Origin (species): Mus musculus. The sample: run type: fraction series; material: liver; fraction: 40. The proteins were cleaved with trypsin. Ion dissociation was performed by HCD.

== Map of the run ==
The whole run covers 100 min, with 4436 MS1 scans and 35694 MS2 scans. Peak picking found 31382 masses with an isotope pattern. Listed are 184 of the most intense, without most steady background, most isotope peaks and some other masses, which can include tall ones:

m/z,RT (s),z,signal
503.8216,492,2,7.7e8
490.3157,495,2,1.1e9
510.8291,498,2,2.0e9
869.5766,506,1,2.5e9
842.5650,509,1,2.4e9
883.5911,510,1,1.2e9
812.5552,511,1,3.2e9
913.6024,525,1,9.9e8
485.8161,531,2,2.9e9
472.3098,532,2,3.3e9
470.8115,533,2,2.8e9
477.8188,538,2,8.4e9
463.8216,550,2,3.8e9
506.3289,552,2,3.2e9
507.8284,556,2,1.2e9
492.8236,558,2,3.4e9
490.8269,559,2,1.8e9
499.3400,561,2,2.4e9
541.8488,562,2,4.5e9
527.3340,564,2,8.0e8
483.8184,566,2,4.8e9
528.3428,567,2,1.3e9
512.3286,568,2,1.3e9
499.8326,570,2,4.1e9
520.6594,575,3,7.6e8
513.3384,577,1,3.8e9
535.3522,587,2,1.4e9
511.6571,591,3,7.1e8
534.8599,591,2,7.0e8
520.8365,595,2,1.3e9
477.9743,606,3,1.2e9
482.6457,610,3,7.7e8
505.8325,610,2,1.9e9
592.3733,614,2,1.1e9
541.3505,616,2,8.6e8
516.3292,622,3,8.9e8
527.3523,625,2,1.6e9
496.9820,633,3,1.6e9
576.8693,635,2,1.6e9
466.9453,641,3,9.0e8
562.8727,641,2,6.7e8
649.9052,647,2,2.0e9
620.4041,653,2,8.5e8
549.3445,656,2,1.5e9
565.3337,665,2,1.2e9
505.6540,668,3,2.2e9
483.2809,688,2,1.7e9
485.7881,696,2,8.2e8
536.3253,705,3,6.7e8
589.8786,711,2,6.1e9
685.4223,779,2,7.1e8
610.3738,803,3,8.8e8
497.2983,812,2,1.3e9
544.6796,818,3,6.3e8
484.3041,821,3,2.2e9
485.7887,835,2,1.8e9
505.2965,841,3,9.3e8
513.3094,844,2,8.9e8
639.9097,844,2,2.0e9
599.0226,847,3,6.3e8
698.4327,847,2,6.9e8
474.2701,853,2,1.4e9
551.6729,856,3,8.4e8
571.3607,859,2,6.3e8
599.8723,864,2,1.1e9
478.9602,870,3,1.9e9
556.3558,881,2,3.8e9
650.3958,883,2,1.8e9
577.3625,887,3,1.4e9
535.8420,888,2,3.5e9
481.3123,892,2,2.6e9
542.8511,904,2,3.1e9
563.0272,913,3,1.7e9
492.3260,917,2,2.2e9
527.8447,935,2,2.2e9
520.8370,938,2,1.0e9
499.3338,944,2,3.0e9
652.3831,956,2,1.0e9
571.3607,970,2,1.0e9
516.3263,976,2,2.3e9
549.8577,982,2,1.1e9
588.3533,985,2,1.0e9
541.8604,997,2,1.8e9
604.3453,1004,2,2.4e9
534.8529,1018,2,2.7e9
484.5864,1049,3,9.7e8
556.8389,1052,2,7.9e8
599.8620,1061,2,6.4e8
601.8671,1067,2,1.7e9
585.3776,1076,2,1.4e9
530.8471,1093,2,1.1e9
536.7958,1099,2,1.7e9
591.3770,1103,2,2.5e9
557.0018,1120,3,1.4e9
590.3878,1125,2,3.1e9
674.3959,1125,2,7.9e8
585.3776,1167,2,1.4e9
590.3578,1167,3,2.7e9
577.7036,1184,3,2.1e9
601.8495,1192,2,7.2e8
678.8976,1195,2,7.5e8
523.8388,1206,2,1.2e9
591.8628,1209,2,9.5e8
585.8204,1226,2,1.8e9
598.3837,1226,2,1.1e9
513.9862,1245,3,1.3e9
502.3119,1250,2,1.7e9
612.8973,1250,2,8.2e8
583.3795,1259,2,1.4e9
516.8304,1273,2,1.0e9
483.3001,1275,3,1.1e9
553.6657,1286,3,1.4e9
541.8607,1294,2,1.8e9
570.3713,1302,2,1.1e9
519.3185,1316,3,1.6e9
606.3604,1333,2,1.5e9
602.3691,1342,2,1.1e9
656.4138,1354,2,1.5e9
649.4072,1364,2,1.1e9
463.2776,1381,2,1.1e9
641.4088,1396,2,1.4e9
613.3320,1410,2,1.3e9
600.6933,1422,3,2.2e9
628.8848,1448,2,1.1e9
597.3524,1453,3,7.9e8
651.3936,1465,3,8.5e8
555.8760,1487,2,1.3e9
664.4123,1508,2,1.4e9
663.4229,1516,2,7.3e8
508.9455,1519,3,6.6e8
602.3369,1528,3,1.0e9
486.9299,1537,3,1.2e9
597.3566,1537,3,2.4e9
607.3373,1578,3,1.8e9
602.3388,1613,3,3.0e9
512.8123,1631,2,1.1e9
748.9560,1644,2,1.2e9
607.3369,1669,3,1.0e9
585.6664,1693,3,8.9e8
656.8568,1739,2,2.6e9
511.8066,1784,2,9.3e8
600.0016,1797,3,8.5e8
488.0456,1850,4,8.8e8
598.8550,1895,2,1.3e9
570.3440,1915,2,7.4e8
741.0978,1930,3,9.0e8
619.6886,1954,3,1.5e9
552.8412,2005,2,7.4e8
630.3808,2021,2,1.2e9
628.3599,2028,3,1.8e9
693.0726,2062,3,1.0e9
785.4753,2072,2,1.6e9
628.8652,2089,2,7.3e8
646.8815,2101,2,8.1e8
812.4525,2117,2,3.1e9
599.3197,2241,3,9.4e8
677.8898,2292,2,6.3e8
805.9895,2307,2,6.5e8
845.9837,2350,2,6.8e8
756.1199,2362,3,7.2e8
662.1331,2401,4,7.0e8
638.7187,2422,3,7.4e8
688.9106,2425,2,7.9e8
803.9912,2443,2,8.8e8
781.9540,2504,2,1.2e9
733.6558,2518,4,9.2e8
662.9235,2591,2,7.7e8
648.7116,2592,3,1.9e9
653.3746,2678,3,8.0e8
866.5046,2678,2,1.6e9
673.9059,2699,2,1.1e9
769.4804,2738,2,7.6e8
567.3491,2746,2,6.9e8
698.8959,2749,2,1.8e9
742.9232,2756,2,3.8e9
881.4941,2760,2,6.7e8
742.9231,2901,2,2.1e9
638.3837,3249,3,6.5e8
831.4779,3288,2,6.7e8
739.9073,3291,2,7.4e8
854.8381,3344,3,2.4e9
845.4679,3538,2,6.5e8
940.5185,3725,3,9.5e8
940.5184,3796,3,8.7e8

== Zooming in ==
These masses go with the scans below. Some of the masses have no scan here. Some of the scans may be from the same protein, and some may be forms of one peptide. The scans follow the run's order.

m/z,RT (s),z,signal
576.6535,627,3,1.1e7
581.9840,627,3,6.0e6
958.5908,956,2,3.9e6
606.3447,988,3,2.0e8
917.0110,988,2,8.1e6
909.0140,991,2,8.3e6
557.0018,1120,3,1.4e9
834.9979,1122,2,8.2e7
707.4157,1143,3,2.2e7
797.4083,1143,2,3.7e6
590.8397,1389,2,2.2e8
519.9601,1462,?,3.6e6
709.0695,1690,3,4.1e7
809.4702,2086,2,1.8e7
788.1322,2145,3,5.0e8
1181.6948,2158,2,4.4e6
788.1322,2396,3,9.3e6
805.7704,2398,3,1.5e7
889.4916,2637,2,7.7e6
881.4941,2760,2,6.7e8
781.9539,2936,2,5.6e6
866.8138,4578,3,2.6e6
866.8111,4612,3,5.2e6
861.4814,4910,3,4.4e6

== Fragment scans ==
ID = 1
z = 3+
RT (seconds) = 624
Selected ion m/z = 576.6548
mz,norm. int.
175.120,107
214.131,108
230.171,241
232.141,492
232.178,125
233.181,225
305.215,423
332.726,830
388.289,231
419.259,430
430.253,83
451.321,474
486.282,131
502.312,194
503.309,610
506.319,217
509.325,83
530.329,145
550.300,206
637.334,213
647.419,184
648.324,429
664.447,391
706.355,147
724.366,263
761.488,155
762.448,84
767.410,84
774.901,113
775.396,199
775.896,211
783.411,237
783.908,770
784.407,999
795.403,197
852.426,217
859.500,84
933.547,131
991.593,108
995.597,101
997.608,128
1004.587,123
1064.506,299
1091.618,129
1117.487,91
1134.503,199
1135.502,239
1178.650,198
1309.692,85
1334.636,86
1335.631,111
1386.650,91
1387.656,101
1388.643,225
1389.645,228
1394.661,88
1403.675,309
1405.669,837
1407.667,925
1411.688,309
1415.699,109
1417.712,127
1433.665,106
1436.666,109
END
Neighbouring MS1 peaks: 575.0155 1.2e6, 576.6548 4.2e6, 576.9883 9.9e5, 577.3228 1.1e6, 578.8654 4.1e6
Top candidate: [TMTpro]-NMSSAGPDGRK[TMTpro]
Probability correct: 99%
From: Plakophilin-2 (Pkp2, Q9CQ73)
Annotated peaks:
* 305.215 = cleaved tag
* 332.726 = y3^2
* 419.259 = b1
* 430.253 = y5-NH3^2
* 451.321 = y1
* 550.300 = b2
* 637.334 = b3
* 647.419 = y3-NH3
* 664.447 = y3
* 706.355 = b4-H2O
* 724.366 = b4
* 762.448 = y4-NH3
* 767.410 = a5
* 795.403 = b5
* 852.426 = b6
* 859.500 = y5-NH3
* 933.547 = y6
* 1004.587 = y7
* 1064.506 = b8
* 1091.618 = y8
* 1178.650 = y9
* 1309.692 = y10

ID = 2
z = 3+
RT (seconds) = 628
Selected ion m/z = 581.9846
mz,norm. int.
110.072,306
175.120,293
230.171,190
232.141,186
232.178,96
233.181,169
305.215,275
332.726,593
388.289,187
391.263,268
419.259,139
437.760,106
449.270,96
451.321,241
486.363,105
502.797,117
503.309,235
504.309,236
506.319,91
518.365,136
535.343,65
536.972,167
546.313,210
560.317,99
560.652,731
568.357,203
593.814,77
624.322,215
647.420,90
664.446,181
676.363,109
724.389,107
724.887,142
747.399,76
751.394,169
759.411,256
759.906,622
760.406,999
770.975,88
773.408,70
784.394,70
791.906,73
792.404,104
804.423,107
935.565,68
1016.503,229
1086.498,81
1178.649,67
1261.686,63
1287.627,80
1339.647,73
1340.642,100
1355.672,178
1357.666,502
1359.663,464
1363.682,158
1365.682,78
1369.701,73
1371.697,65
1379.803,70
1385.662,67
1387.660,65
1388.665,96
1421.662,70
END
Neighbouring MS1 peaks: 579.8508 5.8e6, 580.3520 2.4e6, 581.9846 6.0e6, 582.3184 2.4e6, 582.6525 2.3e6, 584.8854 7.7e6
Compared with scan 1, the neutral mass is about 15.99 Da heavier. The peaks in common include scan 1's b1, y1, y3, y3^2 and y9.
Top candidate: [TMTpro]-NM[Oxidation]SSAGPDGRK[TMTpro]
Probability correct: 99%
From: Plakophilin-2 (Pkp2, Q9CQ73)
Annotated peaks:
* 305.215 = cleaved tag
* 332.726 = y3^2
* 391.263 = a1
* 419.259 = b1
* 451.321 = y1
* 502.797 = y7^2
* 546.313 = y8^2
* 560.652 = precursor-CH4SO^3
* 647.420 = y3-NH3
* 664.446 = y3
* 676.363 = b4-CH4SO
* 747.399 = b5-CH4SO
* 804.423 = b6-CH4SO
* 1016.503 = b8-CH4SO
* 1178.649 = y9
* 1261.686 = y10-CH4SO

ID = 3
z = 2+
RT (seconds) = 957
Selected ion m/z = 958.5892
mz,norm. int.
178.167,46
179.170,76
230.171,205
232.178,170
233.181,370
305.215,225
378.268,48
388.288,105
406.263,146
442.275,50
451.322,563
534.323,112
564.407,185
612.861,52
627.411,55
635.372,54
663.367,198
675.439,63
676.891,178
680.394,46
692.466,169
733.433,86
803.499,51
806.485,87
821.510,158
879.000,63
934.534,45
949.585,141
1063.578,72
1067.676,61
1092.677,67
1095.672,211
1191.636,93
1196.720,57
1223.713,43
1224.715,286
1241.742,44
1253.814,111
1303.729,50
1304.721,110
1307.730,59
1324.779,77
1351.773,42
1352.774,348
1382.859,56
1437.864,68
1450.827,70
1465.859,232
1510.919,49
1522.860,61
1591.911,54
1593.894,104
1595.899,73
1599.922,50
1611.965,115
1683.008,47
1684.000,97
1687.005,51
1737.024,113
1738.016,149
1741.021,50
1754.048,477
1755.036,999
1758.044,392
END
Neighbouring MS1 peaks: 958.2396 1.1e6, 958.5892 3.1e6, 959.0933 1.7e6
Top candidate: [TMTpro]-TQEK[TMTpro]EQIK[TMTpro]
Probability correct: 99%
From: Keratin, type II cytoskeletal 8 (Krt8, P11679) (or a close relative)
Annotated peaks:
* 305.215 = cleaved tag
* 378.268 = a1
* 406.263 = b1
* 451.322 = y1
* 534.323 = b2
* 564.407 = y2
* 612.861 = b5^2
* 627.411 = y5^2
* 635.372 = a3
* 663.367 = b3
* 675.439 = y3-NH3
* 676.891 = b6^2
* 692.466 = y3
* 733.433 = b7^2
* 803.499 = y4-H2O
* 821.510 = y4
* 949.585 = precursor-H2O^2
* 1067.676 = a4
* 1095.672 = b4
* 1196.720 = a5
* 1224.715 = b5
* 1253.814 = y5
* 1324.779 = a6
* 1352.774 = b6
* 1382.859 = y6
* 1437.864 = a7
* 1465.859 = b7
* 1510.919 = y7

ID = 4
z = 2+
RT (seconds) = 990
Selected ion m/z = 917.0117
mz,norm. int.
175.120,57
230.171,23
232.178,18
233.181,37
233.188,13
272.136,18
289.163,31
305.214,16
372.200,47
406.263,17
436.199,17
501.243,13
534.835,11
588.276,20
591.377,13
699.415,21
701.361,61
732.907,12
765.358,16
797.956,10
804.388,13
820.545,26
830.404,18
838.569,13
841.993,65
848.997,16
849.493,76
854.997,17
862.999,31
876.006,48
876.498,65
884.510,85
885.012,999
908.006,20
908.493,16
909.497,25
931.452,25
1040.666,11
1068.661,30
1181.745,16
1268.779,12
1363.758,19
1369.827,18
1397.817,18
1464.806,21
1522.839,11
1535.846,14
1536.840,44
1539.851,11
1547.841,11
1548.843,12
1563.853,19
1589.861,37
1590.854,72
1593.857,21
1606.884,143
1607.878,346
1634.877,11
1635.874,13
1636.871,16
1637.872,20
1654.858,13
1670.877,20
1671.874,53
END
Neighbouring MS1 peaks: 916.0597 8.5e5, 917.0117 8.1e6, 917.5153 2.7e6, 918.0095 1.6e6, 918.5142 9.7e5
Top candidate: [TMTpro]-TK[TMTpro]TEISEM[Oxidation]NR
Probability correct: 90%
From: Keratin, type II cytoskeletal 8 (Krt8, P11679) (or a close relative)
Annotated peaks:
* 175.120 = y1
* 272.136 = y2-NH3
* 289.163 = y2
* 305.214 = cleaved tag
* 372.200 = y3-CH4SO
* 406.263 = b1
* 436.199 = y3
* 501.243 = y4-CH4SO
* 588.276 = y5-CH4SO
* 591.377 = b5^2
* 699.415 = b7^2
* 701.361 = y6-CH4SO
* 765.358 = y6
* 830.404 = y7-CH4SO
* 838.569 = b2
* 885.012 = precursor-CH4SO^2
* 908.006 = precursor-H2O^2
* 908.493 = precursor-NH3^2
* 931.452 = y8-CH4SO
* 1040.666 = a4
* 1068.661 = b4
* 1181.745 = b5
* 1268.779 = b6
* 1363.758 = y9-CH4SO
* 1369.827 = a7
* 1397.817 = b7

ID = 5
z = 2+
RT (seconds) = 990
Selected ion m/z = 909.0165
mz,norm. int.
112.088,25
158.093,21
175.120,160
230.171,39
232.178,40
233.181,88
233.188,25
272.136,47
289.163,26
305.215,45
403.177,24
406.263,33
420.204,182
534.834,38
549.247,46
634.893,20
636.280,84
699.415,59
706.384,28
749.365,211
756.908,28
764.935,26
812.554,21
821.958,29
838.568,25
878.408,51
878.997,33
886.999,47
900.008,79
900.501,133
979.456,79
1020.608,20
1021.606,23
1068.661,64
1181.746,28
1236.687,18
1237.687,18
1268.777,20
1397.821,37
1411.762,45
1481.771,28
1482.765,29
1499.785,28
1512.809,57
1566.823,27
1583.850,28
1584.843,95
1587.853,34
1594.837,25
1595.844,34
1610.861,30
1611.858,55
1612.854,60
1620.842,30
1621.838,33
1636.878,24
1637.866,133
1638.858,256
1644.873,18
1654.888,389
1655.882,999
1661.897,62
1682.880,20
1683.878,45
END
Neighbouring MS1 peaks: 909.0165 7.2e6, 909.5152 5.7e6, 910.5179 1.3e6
Relative to scan 4, the neutral mass is about 15.99 Da lighter. Recurring here: scan 4's b2, b4, b5, b6, b7, b7^2, y1 and y2. Moved by the same mass: scan 4's y3 to 420.204, y6 to 749.365.
Top candidate: [TMTpro]-TK[TMTpro]TEISEMNR
Probability correct: 99%
From: Keratin, type II cytoskeletal 8 (Krt8, P11679) (or a close relative)
Annotated peaks:
* 112.088 = immonium R-NH3
* 158.093 = y1-NH3
* 175.120 = y1
* 272.136 = y2-NH3
* 289.163 = y2
* 305.215 = cleaved tag
* 403.177 = y3-NH3
* 406.263 = b1
* 420.204 = y3
* 549.247 = y4
* 634.893 = b6^2
* 636.280 = y5
* 699.415 = b7^2
* 706.384 = y9^2
* 749.365 = y6
* 764.935 = b8^2
* 821.958 = b9^2
* 838.568 = b2
* 878.408 = y7
* 900.008 = precursor-H2O^2
* 900.501 = precursor-NH3^2
* 979.456 = y8
* 1068.661 = b4
* 1181.746 = b5
* 1268.777 = b6
* 1397.821 = b7
* 1411.762 = y9

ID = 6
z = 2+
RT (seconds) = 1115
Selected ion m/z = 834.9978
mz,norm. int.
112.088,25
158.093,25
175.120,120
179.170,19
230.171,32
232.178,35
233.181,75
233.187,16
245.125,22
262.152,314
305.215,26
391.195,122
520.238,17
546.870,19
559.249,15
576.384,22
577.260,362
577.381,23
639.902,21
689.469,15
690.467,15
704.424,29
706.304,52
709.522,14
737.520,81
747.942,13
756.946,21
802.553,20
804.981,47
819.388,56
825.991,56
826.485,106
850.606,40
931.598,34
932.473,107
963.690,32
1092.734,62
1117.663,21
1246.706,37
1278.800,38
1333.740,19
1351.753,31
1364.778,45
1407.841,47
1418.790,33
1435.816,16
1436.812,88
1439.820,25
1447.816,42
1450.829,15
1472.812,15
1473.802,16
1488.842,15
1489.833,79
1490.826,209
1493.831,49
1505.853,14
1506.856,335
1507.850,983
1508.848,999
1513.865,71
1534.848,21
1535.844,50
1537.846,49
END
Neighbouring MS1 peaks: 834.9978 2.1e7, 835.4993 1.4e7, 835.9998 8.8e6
Top candidate: [TMTpro]-K[TMTpro]LLEGEESR
Probability correct: 99%
From: Keratin, type II cytoskeletal 8 (Krt8, P11679) (or a close relative)
Annotated peaks:
* 112.088 = immonium R-NH3
* 158.093 = y1-NH3
* 175.120 = y1
* 245.125 = y2-NH3
* 262.152 = y2
* 305.215 = cleaved tag
* 391.195 = y3
* 520.238 = y4
* 546.870 = b4^2
* 559.249 = y5-H2O
* 577.260 = y5
* 639.902 = b6^2
* 704.424 = b7^2
* 706.304 = y6
* 709.522 = a1
* 737.520 = b1
* 747.942 = b8^2
* 819.388 = y7
* 825.991 = precursor-H2O^2
* 826.485 = precursor-NH3^2
* 850.606 = b2
* 932.473 = y8
* 963.690 = b3
* 1092.734 = b4
* 1278.800 = b6
* 1407.841 = b7

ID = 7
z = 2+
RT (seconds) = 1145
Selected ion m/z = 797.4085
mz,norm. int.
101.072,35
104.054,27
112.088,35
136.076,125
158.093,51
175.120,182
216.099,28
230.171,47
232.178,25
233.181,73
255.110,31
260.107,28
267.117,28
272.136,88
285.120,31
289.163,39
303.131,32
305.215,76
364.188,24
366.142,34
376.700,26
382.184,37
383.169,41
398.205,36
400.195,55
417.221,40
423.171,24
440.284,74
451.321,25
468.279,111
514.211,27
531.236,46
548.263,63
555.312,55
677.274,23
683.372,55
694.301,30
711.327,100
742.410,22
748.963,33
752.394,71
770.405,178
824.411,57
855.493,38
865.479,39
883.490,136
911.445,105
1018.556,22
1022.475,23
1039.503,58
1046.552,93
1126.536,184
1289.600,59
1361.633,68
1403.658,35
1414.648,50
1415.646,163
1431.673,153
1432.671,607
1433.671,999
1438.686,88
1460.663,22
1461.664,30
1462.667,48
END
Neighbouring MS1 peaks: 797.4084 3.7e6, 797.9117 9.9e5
Top candidate: [TMTpro]-YSQSIYMQNR
Probability correct: 99%
From: Plakophilin-2 (Pkp2, Q9CQ73)
Annotated peaks:
* 101.072 = immonium Q
* 104.054 = immonium M
* 112.088 = immonium R-NH3
* 136.076 = immonium Y
* 158.093 = y1-NH3
* 175.120 = y1
* 272.136 = y2-NH3
* 285.120 = internal SQS-H2O
* 289.163 = y2
* 303.131 = internal SQS
* 305.215 = cleaved tag
* 364.188 = internal SIY
* 400.195 = y3-NH3
* 417.221 = y3
* 423.171 = internal YMQ
* 440.284 = a1
* 468.279 = b1
* 531.236 = y4-NH3
* 548.263 = y4
* 555.312 = b2
* 683.372 = b3
* 694.301 = y5-NH3
* 711.327 = y5
* 742.410 = a4
* 752.394 = b4-H2O
* 770.405 = b4
* 824.411 = y6
* 855.493 = a5
* 865.479 = b5-H2O
* 883.490 = b5
* 911.445 = y7
* 1018.556 = a6
* 1022.475 = y8-NH3
* 1039.503 = y8
* 1046.552 = b6
* 1126.536 = y9

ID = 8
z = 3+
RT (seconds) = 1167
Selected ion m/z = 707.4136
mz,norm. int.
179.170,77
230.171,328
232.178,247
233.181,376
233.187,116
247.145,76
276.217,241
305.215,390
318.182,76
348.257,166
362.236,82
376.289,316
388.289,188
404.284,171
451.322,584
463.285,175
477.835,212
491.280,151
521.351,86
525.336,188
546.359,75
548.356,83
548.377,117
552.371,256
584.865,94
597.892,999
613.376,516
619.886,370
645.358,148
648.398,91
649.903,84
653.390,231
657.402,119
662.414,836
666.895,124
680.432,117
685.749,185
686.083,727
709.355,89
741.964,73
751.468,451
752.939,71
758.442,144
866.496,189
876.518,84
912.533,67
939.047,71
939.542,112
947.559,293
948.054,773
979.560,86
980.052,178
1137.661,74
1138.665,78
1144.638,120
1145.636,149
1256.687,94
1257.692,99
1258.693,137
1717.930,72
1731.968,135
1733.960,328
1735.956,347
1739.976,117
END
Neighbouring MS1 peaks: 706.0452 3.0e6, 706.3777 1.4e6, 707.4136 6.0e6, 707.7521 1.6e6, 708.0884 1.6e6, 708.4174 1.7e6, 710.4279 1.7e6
Top candidate: [TMTpro]-GEM[Oxidation]AIK[TMTpro]DAQTK[TMTpro]
Probability correct: 99%
From: Keratin, type II cytoskeletal 8 (Krt8, P11679) (or a close relative)
Annotated peaks:
* 305.215 = cleaved tag
* 362.236 = b1
* 451.322 = y1
* 463.285 = a2
* 491.280 = b2
* 552.371 = y2
* 645.358 = b4-CH4SO
* 649.903 = y6^2
* 662.414 = y3-H2O
* 680.432 = y3
* 686.083 = precursor-CH4SO^3
* 709.355 = b4
* 741.964 = y8^2
* 751.468 = y4
* 758.442 = b5-CH4SO
* 866.496 = y5

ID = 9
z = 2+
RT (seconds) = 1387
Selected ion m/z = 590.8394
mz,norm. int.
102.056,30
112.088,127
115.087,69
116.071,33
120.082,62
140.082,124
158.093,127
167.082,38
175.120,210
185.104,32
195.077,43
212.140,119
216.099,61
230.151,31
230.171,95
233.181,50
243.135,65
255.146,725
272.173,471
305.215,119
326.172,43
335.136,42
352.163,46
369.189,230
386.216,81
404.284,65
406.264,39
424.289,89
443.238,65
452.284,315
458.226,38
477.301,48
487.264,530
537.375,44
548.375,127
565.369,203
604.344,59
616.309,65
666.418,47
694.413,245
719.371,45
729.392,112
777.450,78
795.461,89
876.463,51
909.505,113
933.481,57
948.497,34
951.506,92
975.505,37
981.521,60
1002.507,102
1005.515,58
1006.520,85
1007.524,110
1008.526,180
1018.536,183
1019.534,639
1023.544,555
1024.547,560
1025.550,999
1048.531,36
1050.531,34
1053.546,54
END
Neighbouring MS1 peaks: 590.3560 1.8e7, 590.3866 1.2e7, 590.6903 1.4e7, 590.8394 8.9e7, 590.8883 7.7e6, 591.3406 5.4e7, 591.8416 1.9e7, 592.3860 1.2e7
Top candidate: [TMTpro]-FLETNPR
Probability correct: 99%
From: Cystathionine gamma-lyase (Cth, Q8VCN5)
Annotated peaks:
* 102.056 = immonium E
* 112.088 = immonium R-NH3
* 120.082 = immonium F
* 158.093 = y1-NH3
* 175.120 = y1
* 216.099 = internal TN
* 243.135 = internal LE
* 255.146 = y2-NH3
* 272.173 = y2
* 305.215 = cleaved tag
* 369.189 = y3-NH3
* 386.216 = y3
* 424.289 = a1
* 452.284 = b1
* 458.226 = internal LETN
* 487.264 = y4
* 537.375 = a2
* 565.369 = b2
* 616.309 = y5
* 666.418 = a3
* 694.413 = b3
* 729.392 = y6
* 777.450 = b4-H2O
* 795.461 = b4
* 909.505 = b5

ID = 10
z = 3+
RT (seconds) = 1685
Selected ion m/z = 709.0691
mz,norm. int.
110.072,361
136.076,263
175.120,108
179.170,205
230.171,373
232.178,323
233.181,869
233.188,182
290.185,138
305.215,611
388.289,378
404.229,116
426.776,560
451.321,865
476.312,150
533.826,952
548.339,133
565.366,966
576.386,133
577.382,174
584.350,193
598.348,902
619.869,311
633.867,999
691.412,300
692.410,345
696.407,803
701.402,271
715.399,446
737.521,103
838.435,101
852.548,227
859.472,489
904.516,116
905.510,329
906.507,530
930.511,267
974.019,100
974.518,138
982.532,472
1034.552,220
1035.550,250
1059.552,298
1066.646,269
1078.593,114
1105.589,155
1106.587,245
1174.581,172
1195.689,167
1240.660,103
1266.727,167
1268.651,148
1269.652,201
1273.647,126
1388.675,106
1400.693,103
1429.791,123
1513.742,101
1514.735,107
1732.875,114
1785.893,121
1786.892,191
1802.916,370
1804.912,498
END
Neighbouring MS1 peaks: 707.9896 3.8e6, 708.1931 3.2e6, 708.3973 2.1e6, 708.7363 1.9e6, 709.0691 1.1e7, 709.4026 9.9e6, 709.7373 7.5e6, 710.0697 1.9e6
Top candidate: [TMTpro]-K[TMTpro]DVDEAYMNK[TMTpro]
Probability correct: 99%
From: Keratin, type II cytoskeletal 8 (Krt8, P11679) (or a close relative)
Annotated peaks:
* 136.076 = immonium Y
* 305.215 = cleaved tag
* 426.776 = b2^2
* 451.321 = y1
* 476.312 = b3^2
* 533.826 = b4^2
* 548.339 = y2-NH3
* 565.366 = y2
* 598.348 = b5^2
* 633.867 = b6^2
* 696.407 = y3
* 715.399 = b7^2
* 737.521 = b1
* 852.548 = b2
* 859.472 = y4
* 930.511 = y5
* 1059.552 = y6
* 1066.646 = b4
* 1174.581 = y7
* 1195.689 = b5
* 1266.727 = b6
* 1273.647 = y8
* 1388.675 = y9
* 1429.791 = b7

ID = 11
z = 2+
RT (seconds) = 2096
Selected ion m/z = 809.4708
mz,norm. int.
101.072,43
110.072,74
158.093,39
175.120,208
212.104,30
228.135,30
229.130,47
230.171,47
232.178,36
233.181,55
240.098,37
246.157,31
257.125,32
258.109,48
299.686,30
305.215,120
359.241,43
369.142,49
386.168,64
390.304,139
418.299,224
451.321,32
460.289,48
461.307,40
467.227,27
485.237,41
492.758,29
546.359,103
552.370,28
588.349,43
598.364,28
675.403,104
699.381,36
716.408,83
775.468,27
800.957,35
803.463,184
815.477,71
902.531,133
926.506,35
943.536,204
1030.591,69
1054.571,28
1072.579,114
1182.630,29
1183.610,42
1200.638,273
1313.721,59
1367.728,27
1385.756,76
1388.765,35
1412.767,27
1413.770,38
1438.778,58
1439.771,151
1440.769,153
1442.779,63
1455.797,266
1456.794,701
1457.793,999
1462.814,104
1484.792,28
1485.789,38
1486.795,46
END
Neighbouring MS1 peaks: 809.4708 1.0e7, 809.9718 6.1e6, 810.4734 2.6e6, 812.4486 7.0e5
Top candidate: [TMTpro]-IQEQVQQTLAR
Probability correct: 99%
From: Plakophilin-2 (Pkp2, Q9CQ73)
Annotated peaks:
* 101.072 = immonium Q
* 158.093 = y1-NH3
* 175.120 = y1
* 229.130 = y2-NH3
* 246.157 = y2
* 305.215 = cleaved tag
* 359.241 = y3
* 386.168 = internal QEQ
* 390.304 = a1
* 418.299 = b1
* 460.289 = y4
* 485.237 = internal QEQV
* 546.359 = b2
* 588.349 = y5
* 675.403 = b3
* 699.381 = y6-NH3
* 716.408 = y6
* 775.468 = a4
* 800.957 = precursor-NH3^2
* 803.463 = b4
* 815.477 = y7
* 902.531 = b5
* 926.506 = y8-NH3
* 943.536 = y8
* 1030.591 = b6
* 1054.571 = y9-H2O
* 1072.579 = y9
* 1182.630 = y10-H2O
* 1183.610 = y10-NH3
* 1200.638 = y10

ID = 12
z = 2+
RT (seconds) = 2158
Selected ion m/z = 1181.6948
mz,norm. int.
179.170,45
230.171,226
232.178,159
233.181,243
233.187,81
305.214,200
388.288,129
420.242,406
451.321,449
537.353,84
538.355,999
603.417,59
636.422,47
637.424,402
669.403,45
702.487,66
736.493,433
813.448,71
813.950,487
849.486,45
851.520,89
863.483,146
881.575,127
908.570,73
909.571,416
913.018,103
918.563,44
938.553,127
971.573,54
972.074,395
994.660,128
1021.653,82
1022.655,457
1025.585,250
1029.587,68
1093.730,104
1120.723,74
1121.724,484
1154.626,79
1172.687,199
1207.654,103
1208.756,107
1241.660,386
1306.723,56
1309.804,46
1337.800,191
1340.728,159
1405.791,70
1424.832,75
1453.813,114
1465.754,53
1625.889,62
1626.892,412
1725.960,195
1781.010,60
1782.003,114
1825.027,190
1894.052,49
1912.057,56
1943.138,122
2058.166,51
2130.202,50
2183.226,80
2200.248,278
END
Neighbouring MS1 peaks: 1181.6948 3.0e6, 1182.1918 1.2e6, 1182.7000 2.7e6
Top candidate: [TMTpro]-DGK[TMTpro]LVSESSDVVSK[TMTpro]
Probability correct: 99%
From: Keratin, type II cytoskeletal 8 (Krt8, P11679) (or a close relative)
Annotated peaks:
* 305.214 = cleaved tag
* 420.242 = b1
* 451.321 = y1
* 538.355 = y2
* 603.417 = internal GK[TMTpro]L
* 637.424 = y3
* 669.403 = b7^2
* 702.487 = internal GK[TMTpro]LV
* 736.493 = y4
* 813.950 = b10^2
* 851.520 = y5
* 863.483 = b11^2
* 881.575 = a3
* 909.571 = b3
* 913.018 = b12^2
* 938.553 = y6
* 972.074 = y13^2
* 994.660 = a4
* 1022.655 = b4
* 1025.585 = y7
* 1093.730 = a5
* 1121.724 = b5
* 1154.626 = y8
* 1172.687 = precursor-H2O^2
* 1208.756 = b6
* 1241.660 = y9
* 1309.804 = a7
* 1337.800 = b7
* 1340.728 = y10
* 1424.832 = b8
* 1453.813 = y11
* 1626.892 = b10
* 1725.960 = b11
* 1825.027 = b12
* 1894.052 = b13-H2O
* 1912.057 = b13
* 1943.138 = y13

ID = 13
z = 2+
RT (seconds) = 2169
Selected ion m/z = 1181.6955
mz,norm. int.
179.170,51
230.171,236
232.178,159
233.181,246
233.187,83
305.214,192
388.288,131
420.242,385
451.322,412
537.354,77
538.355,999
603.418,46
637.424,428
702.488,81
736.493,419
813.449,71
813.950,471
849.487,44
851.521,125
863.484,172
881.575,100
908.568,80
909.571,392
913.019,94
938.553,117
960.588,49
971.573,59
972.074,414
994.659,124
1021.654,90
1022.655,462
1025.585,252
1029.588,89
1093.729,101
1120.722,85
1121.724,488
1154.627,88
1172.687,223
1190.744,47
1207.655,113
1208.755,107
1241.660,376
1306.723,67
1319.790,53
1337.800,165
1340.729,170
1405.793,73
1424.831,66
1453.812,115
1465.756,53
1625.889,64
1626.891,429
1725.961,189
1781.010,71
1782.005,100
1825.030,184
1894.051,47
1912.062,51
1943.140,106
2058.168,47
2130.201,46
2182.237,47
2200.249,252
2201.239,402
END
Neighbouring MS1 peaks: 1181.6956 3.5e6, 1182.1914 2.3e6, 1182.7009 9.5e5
Same precursor as scan 12 and at about the same time. Shared peaks include scan 12's y6, y7, y8, y9, y10, y11, y13 and y13^2.
Top candidate: [TMTpro]-DGK[TMTpro]LVSESSDVVSK[TMTpro]
Probability correct: 99%
From: Keratin, type II cytoskeletal 8 (Krt8, P11679) (or a close relative)
Annotated peaks:
* 305.214 = cleaved tag
* 420.242 = b1
* 451.322 = y1
* 538.355 = y2
* 603.418 = internal GK[TMTpro]L
* 637.424 = y3
* 702.488 = internal GK[TMTpro]LV
* 736.493 = y4
* 813.950 = b10^2
* 851.521 = y5
* 863.484 = b11^2
* 881.575 = a3
* 909.571 = b3
* 913.019 = b12^2
* 938.553 = y6
* 972.074 = y13^2
* 994.659 = a4
* 1022.655 = b4
* 1025.585 = y7
* 1093.729 = a5
* 1121.724 = b5
* 1154.627 = y8
* 1172.687 = precursor-H2O^2
* 1190.744 = b6-H2O
* 1208.755 = b6
* 1241.660 = y9
* 1319.790 = b7-H2O
* 1337.800 = b7
* 1340.729 = y10
* 1424.831 = b8
* 1453.812 = y11
* 1626.891 = b10
* 1725.961 = b11
* 1825.030 = b12
* 1894.051 = b13-H2O
* 1912.062 = b13
* 1943.140 = y13

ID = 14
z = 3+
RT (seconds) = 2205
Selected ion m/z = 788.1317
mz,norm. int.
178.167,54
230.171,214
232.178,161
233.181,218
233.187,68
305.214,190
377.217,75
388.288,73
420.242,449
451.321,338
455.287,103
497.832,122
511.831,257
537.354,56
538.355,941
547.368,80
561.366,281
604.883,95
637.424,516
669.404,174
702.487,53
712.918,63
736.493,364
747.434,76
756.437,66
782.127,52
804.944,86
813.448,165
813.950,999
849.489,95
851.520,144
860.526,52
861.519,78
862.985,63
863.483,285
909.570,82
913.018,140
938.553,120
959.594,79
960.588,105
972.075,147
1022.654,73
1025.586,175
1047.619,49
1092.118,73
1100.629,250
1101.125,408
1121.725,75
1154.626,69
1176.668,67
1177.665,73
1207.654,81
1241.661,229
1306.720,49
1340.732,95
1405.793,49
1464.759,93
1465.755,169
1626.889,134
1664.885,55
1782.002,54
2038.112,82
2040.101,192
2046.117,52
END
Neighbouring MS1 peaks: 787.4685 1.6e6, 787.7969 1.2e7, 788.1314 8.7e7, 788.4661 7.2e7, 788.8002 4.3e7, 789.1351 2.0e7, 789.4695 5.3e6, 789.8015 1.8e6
The same neutral mass as scan 12, in a different charge state. The peaks in common include scan 12's y4, y5, y6, y7, y8, y9, y10 and y13^2.
Top candidate: [TMTpro]-DGK[TMTpro]LVSESSDVVSK[TMTpro]
Probability correct: 99%
From: Keratin, type II cytoskeletal 8 (Krt8, P11679) (or a close relative)
Annotated peaks:
* 305.214 = cleaved tag
* 420.242 = b1
* 451.321 = y1
* 455.287 = b3^2
* 511.831 = b4^2
* 538.355 = y2
* 561.366 = b5^2
* 604.883 = b6^2
* 637.424 = y3
* 669.404 = b7^2
* 702.487 = internal GK[TMTpro]LV
* 712.918 = b8^2
* 736.493 = y4
* 747.434 = b9-H2O^2
* 756.437 = b9^2
* 782.127 = precursor-H2O^3
* 804.944 = b10-H2O^2
* 813.950 = b10^2
* 851.520 = y5
* 863.483 = b11^2
* 909.570 = b3
* 913.018 = b12^2
* 938.553 = y6
* 972.075 = y13^2
* 1022.654 = b4
* 1025.586 = y7
* 1121.725 = b5
* 1154.626 = y8
* 1241.661 = y9
* 1340.732 = y10
* 1626.889 = b10

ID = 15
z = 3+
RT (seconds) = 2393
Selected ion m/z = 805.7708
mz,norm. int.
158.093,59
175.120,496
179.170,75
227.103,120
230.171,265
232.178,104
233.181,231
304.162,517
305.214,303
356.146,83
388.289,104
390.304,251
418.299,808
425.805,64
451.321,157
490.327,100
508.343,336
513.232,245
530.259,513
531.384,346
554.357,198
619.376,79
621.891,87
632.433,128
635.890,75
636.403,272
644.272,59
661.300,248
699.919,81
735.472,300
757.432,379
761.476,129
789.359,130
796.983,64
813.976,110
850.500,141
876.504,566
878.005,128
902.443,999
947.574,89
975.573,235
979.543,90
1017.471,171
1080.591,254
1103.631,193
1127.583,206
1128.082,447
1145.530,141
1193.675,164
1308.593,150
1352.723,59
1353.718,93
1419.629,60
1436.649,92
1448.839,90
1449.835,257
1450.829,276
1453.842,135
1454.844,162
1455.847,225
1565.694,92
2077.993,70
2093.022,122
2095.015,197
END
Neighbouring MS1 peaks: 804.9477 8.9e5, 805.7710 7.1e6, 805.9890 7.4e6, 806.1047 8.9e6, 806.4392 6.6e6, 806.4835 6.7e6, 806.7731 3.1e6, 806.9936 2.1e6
Top candidate: [TMTpro]-LK[TMTpro]EQYQDLQMPEER
Probability correct: 99%
From: Plakophilin-2 (Pkp2, Q9CQ73)
Annotated peaks:
* 158.093 = y1-NH3
* 175.120 = y1
* 227.103 = internal PE
* 304.162 = y2
* 305.214 = cleaved tag
* 356.146 = internal PEE
* 390.304 = a1
* 418.299 = b1
* 425.805 = b2^2
* 490.327 = b3^2
* 513.232 = y4-NH3
* 530.259 = y4
* 554.357 = b4^2
* 635.890 = b5^2
* 644.272 = y5-NH3
* 661.300 = y5
* 699.919 = b6^2
* 757.432 = b7^2
* 789.359 = y6
* 813.976 = b8^2
* 878.005 = b9^2
* 902.443 = y7
* 1017.471 = y8
* 1145.530 = y9
* 1308.593 = y10
* 1419.629 = y11-NH3
* 1436.649 = y11
* 1565.694 = y12
Likely also present: [TMTpro]-LITEDVQGK[TMTpro], charge 2, m/z 805.99; its peaks: y1 451.321, y2 508.343, b2 531.384, b3 632.433, y3 636.403, y4 735.472, b4 761.476, y5 850.500, b5 876.504, b6 975.573, y6 979.543, y7 1080.591, b7 1103.631, y8 1193.675

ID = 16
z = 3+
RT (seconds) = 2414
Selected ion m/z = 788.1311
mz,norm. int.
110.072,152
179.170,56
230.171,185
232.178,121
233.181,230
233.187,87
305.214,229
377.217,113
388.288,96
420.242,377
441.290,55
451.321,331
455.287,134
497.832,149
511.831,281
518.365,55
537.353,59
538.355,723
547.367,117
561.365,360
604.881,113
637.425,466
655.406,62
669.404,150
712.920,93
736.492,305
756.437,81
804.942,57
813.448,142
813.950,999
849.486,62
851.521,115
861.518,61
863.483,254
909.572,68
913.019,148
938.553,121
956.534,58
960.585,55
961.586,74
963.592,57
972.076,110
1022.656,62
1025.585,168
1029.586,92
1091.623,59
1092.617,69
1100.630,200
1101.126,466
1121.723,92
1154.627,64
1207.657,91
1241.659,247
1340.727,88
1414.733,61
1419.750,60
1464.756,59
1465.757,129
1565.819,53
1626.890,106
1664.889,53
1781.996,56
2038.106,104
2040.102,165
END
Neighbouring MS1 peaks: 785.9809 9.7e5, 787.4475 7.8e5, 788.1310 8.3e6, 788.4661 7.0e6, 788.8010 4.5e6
Same precursor as scan 14, but 3 min later. Shared peaks include that scan's y4, y5, y6, y7, y8, y9, y10 and y13^2.
Top candidate: [TMTpro]-DGK[TMTpro]LVSESSDVVSK[TMTpro]
Probability correct: 99%
From: Keratin, type II cytoskeletal 8 (Krt8, P11679) (or a close relative)
Annotated peaks:
* 305.214 = cleaved tag
* 420.242 = b1
* 451.321 = y1
* 455.287 = b3^2
* 511.831 = b4^2
* 538.355 = y2
* 561.365 = b5^2
* 604.881 = b6^2
* 637.425 = y3
* 669.404 = b7^2
* 712.920 = b8^2
* 736.492 = y4
* 756.437 = b9^2
* 804.942 = b10-H2O^2
* 813.950 = b10^2
* 851.521 = y5
* 863.483 = b11^2
* 909.572 = b3
* 913.019 = b12^2
* 938.553 = y6
* 956.534 = b13^2
* 972.076 = y13^2
* 1022.656 = b4
* 1025.585 = y7
* 1121.723 = b5
* 1154.627 = y8
* 1241.659 = y9
* 1340.727 = y10
* 1626.890 = b10

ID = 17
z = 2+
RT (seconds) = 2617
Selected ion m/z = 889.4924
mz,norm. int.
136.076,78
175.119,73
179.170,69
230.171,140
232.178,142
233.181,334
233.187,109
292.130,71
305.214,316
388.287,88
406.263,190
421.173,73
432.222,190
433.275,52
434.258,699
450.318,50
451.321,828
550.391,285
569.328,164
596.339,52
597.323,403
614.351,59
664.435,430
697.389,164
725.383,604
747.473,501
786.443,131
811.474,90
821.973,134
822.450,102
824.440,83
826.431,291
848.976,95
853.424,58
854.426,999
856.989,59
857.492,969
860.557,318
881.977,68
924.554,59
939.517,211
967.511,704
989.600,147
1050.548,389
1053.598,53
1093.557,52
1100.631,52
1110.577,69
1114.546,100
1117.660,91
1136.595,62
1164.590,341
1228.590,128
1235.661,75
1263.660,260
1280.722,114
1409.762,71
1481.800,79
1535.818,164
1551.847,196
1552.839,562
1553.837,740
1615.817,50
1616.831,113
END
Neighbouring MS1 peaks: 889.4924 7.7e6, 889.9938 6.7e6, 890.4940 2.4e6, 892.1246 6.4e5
Top candidate: [TMTpro]-EYQELM[Oxidation]NVK[TMTpro]
Probability correct: 99%
From: Keratin, type II cytoskeletal 8 (Krt8, P11679) (or a close relative)
Annotated peaks:
* 136.076 = immonium Y
* 292.130 = internal YQ
* 305.214 = cleaved tag
* 406.263 = a1
* 421.173 = internal YQE
* 434.258 = b1
* 451.321 = y1
* 550.391 = y2
* 569.328 = a2
* 597.323 = b2
* 664.435 = y3
* 697.389 = a3
* 725.383 = b3
* 747.473 = y4-CH4SO
* 811.474 = y4
* 826.431 = a4
* 854.426 = b4
* 857.492 = precursor-CH4SO^2
* 860.557 = y5-CH4SO
* 924.554 = y5
* 939.517 = a5
* 967.511 = b5
* 989.600 = y6-CH4SO
* 1050.548 = b6-CH4SO
* 1053.598 = y6
* 1114.546 = b6
* 1117.660 = y7-CH4SO
* 1164.590 = b7-CH4SO
* 1228.590 = b7
* 1263.660 = b8-CH4SO
* 1280.722 = y8-CH4SO

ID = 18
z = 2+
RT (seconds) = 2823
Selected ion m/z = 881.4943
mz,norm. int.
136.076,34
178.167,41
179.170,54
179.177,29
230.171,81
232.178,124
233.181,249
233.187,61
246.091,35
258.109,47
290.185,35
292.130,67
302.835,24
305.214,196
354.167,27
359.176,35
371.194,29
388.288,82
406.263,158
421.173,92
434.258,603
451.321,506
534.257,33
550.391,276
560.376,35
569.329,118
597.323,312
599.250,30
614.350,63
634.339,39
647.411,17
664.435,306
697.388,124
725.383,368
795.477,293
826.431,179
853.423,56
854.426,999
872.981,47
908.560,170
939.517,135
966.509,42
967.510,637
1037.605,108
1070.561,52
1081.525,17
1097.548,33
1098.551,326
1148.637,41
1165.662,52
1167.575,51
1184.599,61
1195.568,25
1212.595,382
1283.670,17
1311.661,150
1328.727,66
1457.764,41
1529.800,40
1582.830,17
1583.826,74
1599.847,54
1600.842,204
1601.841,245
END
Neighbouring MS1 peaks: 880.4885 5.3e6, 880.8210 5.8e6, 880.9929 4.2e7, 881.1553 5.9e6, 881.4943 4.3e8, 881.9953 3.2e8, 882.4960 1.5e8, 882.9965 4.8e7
Compared with scan 17, this peptide measures about 16.00 Da lighter. Shared peaks include scan 17's b1, b2, b3, b4, b5, y1, y2 and y3. Shifted by that mass: that scan's b6 to 1098.551, b7 to 1212.595, y4 to 795.477, y5 to 908.560, y6 to 1037.605.
Top candidate: [TMTpro]-EYQELMNVK[TMTpro]
Probability correct: 99%
From: Keratin, type II cytoskeletal 8 (Krt8, P11679) (or a close relative)
Annotated peaks:
* 136.076 = immonium Y
* 246.091 = internal MN
* 258.109 = internal QE
* 292.130 = internal YQ
* 305.214 = cleaved tag
* 359.176 = internal LMN
* 371.194 = internal QEL
* 406.263 = a1
* 421.173 = internal YQE
* 434.258 = b1
* 451.321 = y1
* 534.257 = internal YQEL
* 550.391 = y2
* 569.329 = a2
* 597.323 = b2
* 647.411 = y3-NH3
* 664.435 = y3
* 697.388 = a3
* 725.383 = b3
* 795.477 = y4
* 826.431 = a4
* 854.426 = b4
* 872.981 = precursor-NH3^2
* 908.560 = y5
* 939.517 = a5
* 967.510 = b5
* 1037.605 = y6
* 1070.561 = a6
* 1081.525 = b6-NH3
* 1098.551 = b6
* 1148.637 = y7-NH3
* 1165.662 = y7
* 1184.599 = a7
* 1195.568 = b7-NH3
* 1212.595 = b7
* 1283.670 = a8
* 1311.661 = b8
* 1328.727 = y8

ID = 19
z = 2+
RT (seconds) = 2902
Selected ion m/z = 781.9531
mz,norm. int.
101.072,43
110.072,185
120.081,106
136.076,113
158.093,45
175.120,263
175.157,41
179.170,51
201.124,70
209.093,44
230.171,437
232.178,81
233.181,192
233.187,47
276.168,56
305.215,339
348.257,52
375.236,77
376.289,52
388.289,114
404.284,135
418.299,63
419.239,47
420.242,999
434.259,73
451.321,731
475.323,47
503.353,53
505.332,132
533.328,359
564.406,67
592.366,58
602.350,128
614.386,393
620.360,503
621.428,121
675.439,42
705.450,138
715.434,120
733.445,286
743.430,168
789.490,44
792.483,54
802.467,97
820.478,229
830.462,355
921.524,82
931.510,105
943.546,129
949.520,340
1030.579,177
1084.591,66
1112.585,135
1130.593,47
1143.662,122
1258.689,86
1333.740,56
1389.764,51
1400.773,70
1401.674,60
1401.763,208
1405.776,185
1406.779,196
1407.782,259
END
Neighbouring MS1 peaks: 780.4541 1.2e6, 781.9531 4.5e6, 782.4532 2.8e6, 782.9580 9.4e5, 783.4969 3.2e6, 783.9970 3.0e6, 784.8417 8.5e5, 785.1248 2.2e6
Top candidate: [TMTpro]-DISLSEYK[TMTpro]
Probability correct: 99%
From: Peroxiredoxin-1 (Prdx1, P35700)
Annotated peaks:
* 136.076 = immonium Y
* 201.124 = internal IS
* 305.215 = cleaved tag
* 420.242 = b1
* 451.321 = y1
* 505.332 = a2
* 533.328 = b2
* 592.366 = a3
* 602.350 = b3-H2O
* 614.386 = y2
* 620.360 = b3
* 705.450 = a4
* 715.434 = b4-H2O
* 733.445 = b4
* 743.430 = y3
* 792.483 = a5
* 802.467 = b5-H2O
* 820.478 = b5
* 830.462 = y4
* 921.524 = a6
* 931.510 = b6-H2O
* 943.546 = y5
* 949.520 = b6
* 1030.579 = y6
* 1084.591 = a7
* 1112.585 = b7
* 1143.662 = y7

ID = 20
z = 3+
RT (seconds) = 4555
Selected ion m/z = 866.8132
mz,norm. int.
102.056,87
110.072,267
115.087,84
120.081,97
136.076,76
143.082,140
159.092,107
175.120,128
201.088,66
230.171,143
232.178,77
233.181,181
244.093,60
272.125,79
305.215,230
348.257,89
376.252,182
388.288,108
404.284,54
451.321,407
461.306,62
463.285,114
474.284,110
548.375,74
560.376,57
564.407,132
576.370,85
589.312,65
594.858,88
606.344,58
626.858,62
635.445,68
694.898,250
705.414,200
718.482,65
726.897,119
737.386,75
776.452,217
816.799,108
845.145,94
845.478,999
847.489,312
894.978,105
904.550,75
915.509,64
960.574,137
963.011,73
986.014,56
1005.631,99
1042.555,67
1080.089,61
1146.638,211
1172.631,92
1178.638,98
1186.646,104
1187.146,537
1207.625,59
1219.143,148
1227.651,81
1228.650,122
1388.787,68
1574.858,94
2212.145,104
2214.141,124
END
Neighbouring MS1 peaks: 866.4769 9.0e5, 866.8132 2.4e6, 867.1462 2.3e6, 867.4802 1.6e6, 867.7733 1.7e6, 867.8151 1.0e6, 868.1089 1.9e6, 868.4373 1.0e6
Top candidate: [TMTpro]-ASLEAAIADAEQRGEM[Oxidation]AIK[TMTpro]
Probability correct: 99%
From: Keratin, type II cytoskeletal 8 (Krt8, P11679) (or a close relative)
Annotated peaks:
* 102.056 = immonium E
* 272.125 = internal EAA
* 305.215 = cleaved tag
* 348.257 = a1
* 376.252 = b1
* 451.321 = y1
* 463.285 = b2
* 548.375 = a3
* 564.407 = y2
* 576.370 = b3
* 594.858 = y8-CH4SO^2
* 626.858 = y8^2
* 635.445 = y3
* 694.898 = y10-CH4SO^2
* 705.414 = b4
* 718.482 = y4-CH4SO
* 726.897 = y10^2
* 776.452 = b5
* 845.478 = precursor-CH4SO^3
* 847.489 = b6
* 904.550 = y6-CH4SO
* 960.574 = b7
* 1146.638 = b9
* 1388.787 = y10-CH4SO
* 1574.858 = y12-CH4SO

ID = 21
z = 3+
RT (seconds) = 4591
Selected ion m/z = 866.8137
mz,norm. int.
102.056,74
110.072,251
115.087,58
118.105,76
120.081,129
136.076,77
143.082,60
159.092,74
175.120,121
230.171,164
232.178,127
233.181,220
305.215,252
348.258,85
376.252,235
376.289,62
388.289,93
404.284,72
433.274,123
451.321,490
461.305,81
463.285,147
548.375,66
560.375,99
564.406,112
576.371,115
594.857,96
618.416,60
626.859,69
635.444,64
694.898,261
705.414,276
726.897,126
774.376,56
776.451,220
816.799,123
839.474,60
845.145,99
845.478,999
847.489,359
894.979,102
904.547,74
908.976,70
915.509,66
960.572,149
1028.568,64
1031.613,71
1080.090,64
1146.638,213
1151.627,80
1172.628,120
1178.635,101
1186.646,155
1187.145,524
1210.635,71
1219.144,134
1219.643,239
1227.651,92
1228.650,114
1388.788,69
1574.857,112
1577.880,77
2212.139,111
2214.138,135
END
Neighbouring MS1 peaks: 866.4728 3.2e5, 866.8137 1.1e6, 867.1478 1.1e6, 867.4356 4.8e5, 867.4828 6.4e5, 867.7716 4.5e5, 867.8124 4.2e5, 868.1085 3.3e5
The same precursor as scan 20. Shared peaks include scan 20's b6, b7, b9, y1, y2, y3, y8^2 and y10^2.
Top candidate: [TMTpro]-ASLEAAIADAEQRGEM[Oxidation]AIK[TMTpro]
Probability correct: 99%
From: Keratin, type II cytoskeletal 8 (Krt8, P11679) (or a close relative)
Annotated peaks:
* 102.056 = immonium E
* 305.215 = cleaved tag
* 348.258 = a1
* 376.252 = b1
* 451.321 = y1
* 463.285 = b2
* 548.375 = a3
* 564.406 = y2
* 576.371 = b3
* 594.857 = y8-CH4SO^2
* 618.416 = y3-NH3
* 626.859 = y8^2
* 635.444 = y3
* 694.898 = y10-CH4SO^2
* 705.414 = b4
* 726.897 = y10^2
* 776.451 = b5
* 845.478 = precursor-CH4SO^3
* 847.489 = b6
* 904.547 = y6-CH4SO
* 908.976 = b15^2
* 960.572 = b7
* 1031.613 = b8
* 1146.638 = b9
* 1388.788 = y10-CH4SO
* 1574.857 = y12-CH4SO

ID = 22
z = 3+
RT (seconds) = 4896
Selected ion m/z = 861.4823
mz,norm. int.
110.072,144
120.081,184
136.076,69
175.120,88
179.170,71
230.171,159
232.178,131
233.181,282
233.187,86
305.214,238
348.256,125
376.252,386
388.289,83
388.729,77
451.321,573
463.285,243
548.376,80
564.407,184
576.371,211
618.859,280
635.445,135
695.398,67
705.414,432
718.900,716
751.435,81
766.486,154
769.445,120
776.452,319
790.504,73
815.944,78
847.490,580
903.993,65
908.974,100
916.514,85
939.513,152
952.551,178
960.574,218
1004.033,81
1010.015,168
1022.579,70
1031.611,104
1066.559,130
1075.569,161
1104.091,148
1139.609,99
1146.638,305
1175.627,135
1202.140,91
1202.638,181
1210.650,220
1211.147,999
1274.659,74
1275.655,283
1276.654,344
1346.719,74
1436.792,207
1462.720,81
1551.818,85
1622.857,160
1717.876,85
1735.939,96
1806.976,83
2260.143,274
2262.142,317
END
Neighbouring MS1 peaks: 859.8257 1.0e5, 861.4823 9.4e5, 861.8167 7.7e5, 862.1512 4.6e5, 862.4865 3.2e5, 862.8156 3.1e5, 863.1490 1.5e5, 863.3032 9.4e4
Compared with scan 20, this peptide measures about 15.99 Da lighter. The peaks in common include that scan's b4, b5, b6, b7, b9, y1, y2 and y3. Shifted by that mass, divided by the ion's charge: that scan's y8^2 to 618.859, y10^2 to 718.900.
Top candidate: [TMTpro]-ASLEAAIADAEQRGEMAIK[TMTpro]
Probability correct: 99%
From: Keratin, type II cytoskeletal 8 (Krt8, P11679) (or a close relative)
Annotated peaks:
* 305.214 = cleaved tag
* 348.256 = a1
* 376.252 = b1
* 451.321 = y1
* 463.285 = b2
* 548.376 = a3
* 564.407 = y2
* 576.371 = b3
* 618.859 = y8^2
* 635.445 = y3
* 705.414 = b4
* 718.900 = y10^2
* 766.486 = y4
* 776.452 = b5
* 815.944 = b13^2
* 847.490 = b6
* 903.993 = y14^2
* 908.974 = b15^2
* 939.513 = y15^2
* 952.551 = y6
* 960.574 = b7
* 1004.033 = y16^2
* 1010.015 = b17^2
* 1031.611 = b8
* 1066.559 = b18^2
* 1104.091 = y18^2
* 1146.638 = b9
* 1346.719 = b11
* 1436.792 = y10
* 1551.818 = y11
* 1622.857 = y12
* 1735.939 = y13
* 1806.976 = y14

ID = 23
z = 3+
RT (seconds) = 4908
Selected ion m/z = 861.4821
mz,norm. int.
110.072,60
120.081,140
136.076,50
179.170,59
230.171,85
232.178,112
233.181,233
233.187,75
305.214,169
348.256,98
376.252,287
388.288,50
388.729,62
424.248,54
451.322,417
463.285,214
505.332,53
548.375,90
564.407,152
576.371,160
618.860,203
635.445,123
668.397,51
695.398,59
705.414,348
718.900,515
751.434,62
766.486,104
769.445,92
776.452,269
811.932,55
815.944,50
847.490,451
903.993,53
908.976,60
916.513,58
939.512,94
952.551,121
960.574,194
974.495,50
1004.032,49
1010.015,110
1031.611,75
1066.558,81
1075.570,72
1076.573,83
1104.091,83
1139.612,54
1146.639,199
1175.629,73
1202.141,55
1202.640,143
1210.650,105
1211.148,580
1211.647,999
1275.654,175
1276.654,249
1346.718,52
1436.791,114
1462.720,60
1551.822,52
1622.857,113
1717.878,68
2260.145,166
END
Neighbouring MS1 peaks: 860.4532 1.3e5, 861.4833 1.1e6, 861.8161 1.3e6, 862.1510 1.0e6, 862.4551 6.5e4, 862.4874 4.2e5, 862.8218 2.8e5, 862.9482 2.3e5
Same precursor as scan 22 and at about the same time. The peaks in common include that scan's y10, y10^2, y11, y12, y14^2, y15^2, y16^2 and y18^2.
Top candidate: [TMTpro]-ASLEAAIADAEQRGEMAIK[TMTpro]
Probability correct: 99%
From: Keratin, type II cytoskeletal 8 (Krt8, P11679) (or a close relative)
Annotated peaks:
* 305.214 = cleaved tag
* 348.256 = a1
* 376.252 = b1
* 451.322 = y1
* 463.285 = b2
* 548.375 = a3
* 564.407 = y2
* 576.371 = b3
* 618.860 = y8^2
* 635.445 = y3
* 705.414 = b4
* 718.900 = y10^2
* 766.486 = y4
* 776.452 = b5
* 811.932 = y12^2
* 815.944 = b13^2
* 847.490 = b6
* 903.993 = y14^2
* 908.976 = b15^2
* 939.512 = y15^2
* 952.551 = y6
* 960.574 = b7
* 974.495 = b16^2
* 1004.032 = y16^2
* 1010.015 = b17^2
* 1031.611 = b8
* 1066.558 = b18^2
* 1104.091 = y18^2
* 1146.639 = b9
* 1346.718 = b11
* 1436.791 = y10
* 1551.822 = y11
* 1622.857 = y12

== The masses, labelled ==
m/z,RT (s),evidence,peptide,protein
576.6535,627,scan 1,[TMTpro]-NMSSAGPDGRK[TMTpro],Pkp2
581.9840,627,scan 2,[TMTpro]-NM[Oxidation]SSAGPDGRK[TMTpro],Pkp2
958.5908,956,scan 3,[TMTpro]-TQEK[TMTpro]EQIK[TMTpro],Krt8 (or a close relative)
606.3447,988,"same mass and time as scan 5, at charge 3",[TMTpro]-TK[TMTpro]TEISEMNR,Krt8 (or a close relative)
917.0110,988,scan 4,[TMTpro]-TK[TMTpro]TEISEM[Oxidation]NR,Krt8 (or a close relative)
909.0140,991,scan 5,[TMTpro]-TK[TMTpro]TEISEMNR,Krt8 (or a close relative)
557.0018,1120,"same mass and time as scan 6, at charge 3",[TMTpro]-K[TMTpro]LLEGEESR,Krt8 (or a close relative)
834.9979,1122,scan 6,[TMTpro]-K[TMTpro]LLEGEESR,Krt8 (or a close relative)
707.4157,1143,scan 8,[TMTpro]-GEM[Oxidation]AIK[TMTpro]DAQTK[TMTpro],Krt8 (or a close relative)
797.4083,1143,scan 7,[TMTpro]-YSQSIYMQNR,Pkp2
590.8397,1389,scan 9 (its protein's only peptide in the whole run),[TMTpro]-FLETNPR,Cth (rests on one peptide)
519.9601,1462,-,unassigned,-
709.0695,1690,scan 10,[TMTpro]-K[TMTpro]DVDEAYMNK[TMTpro],Krt8 (or a close relative)
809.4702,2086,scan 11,[TMTpro]-IQEQVQQTLAR,Pkp2
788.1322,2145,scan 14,[TMTpro]-DGK[TMTpro]LVSESSDVVSK[TMTpro],Krt8 (or a close relative)
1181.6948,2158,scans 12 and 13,[TMTpro]-DGK[TMTpro]LVSESSDVVSK[TMTpro],Krt8 (or a close relative)
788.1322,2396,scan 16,[TMTpro]-DGK[TMTpro]LVSESSDVVSK[TMTpro],Krt8 (or a close relative)
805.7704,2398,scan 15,[TMTpro]-LK[TMTpro]EQYQDLQMPEER,Pkp2
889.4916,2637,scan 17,[TMTpro]-EYQELM[Oxidation]NVK[TMTpro],Krt8 (or a close relative)
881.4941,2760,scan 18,[TMTpro]-EYQELMNVK[TMTpro],Krt8 (or a close relative)
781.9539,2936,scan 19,[TMTpro]-DISLSEYK[TMTpro],Prdx1
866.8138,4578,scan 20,[TMTpro]-ASLEAAIADAEQRGEM[Oxidation]AIK[TMTpro],Krt8 (or a close relative)
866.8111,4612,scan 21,[TMTpro]-ASLEAAIADAEQRGEM[Oxidation]AIK[TMTpro],Krt8 (or a close relative)
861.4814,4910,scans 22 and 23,[TMTpro]-ASLEAAIADAEQRGEMAIK[TMTpro],Krt8 (or a close relative)

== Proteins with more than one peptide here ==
- Scans 1, 2, 7, 11 and 15: 4 peptides of Plakophilin-2 (Pkp2, Q9CQ73). These scans cover residues 56-66, 478-488, 540-549 and 569-582 of its 795 residues.
- Scans 3, 4, 5, 6, 8, 10, 12, 13, 14, 16, 17, 18, 20, 21, 22 and 23: 8 peptides of Keratin, type II cytoskeletal 8 (Krt8, P11679). These scans cover residues 95-102, 204-213, 309-318, 335-358, 379-387, 399-407 and 477-490 of its 490 residues. 2 of the peptides could also come from a close relative.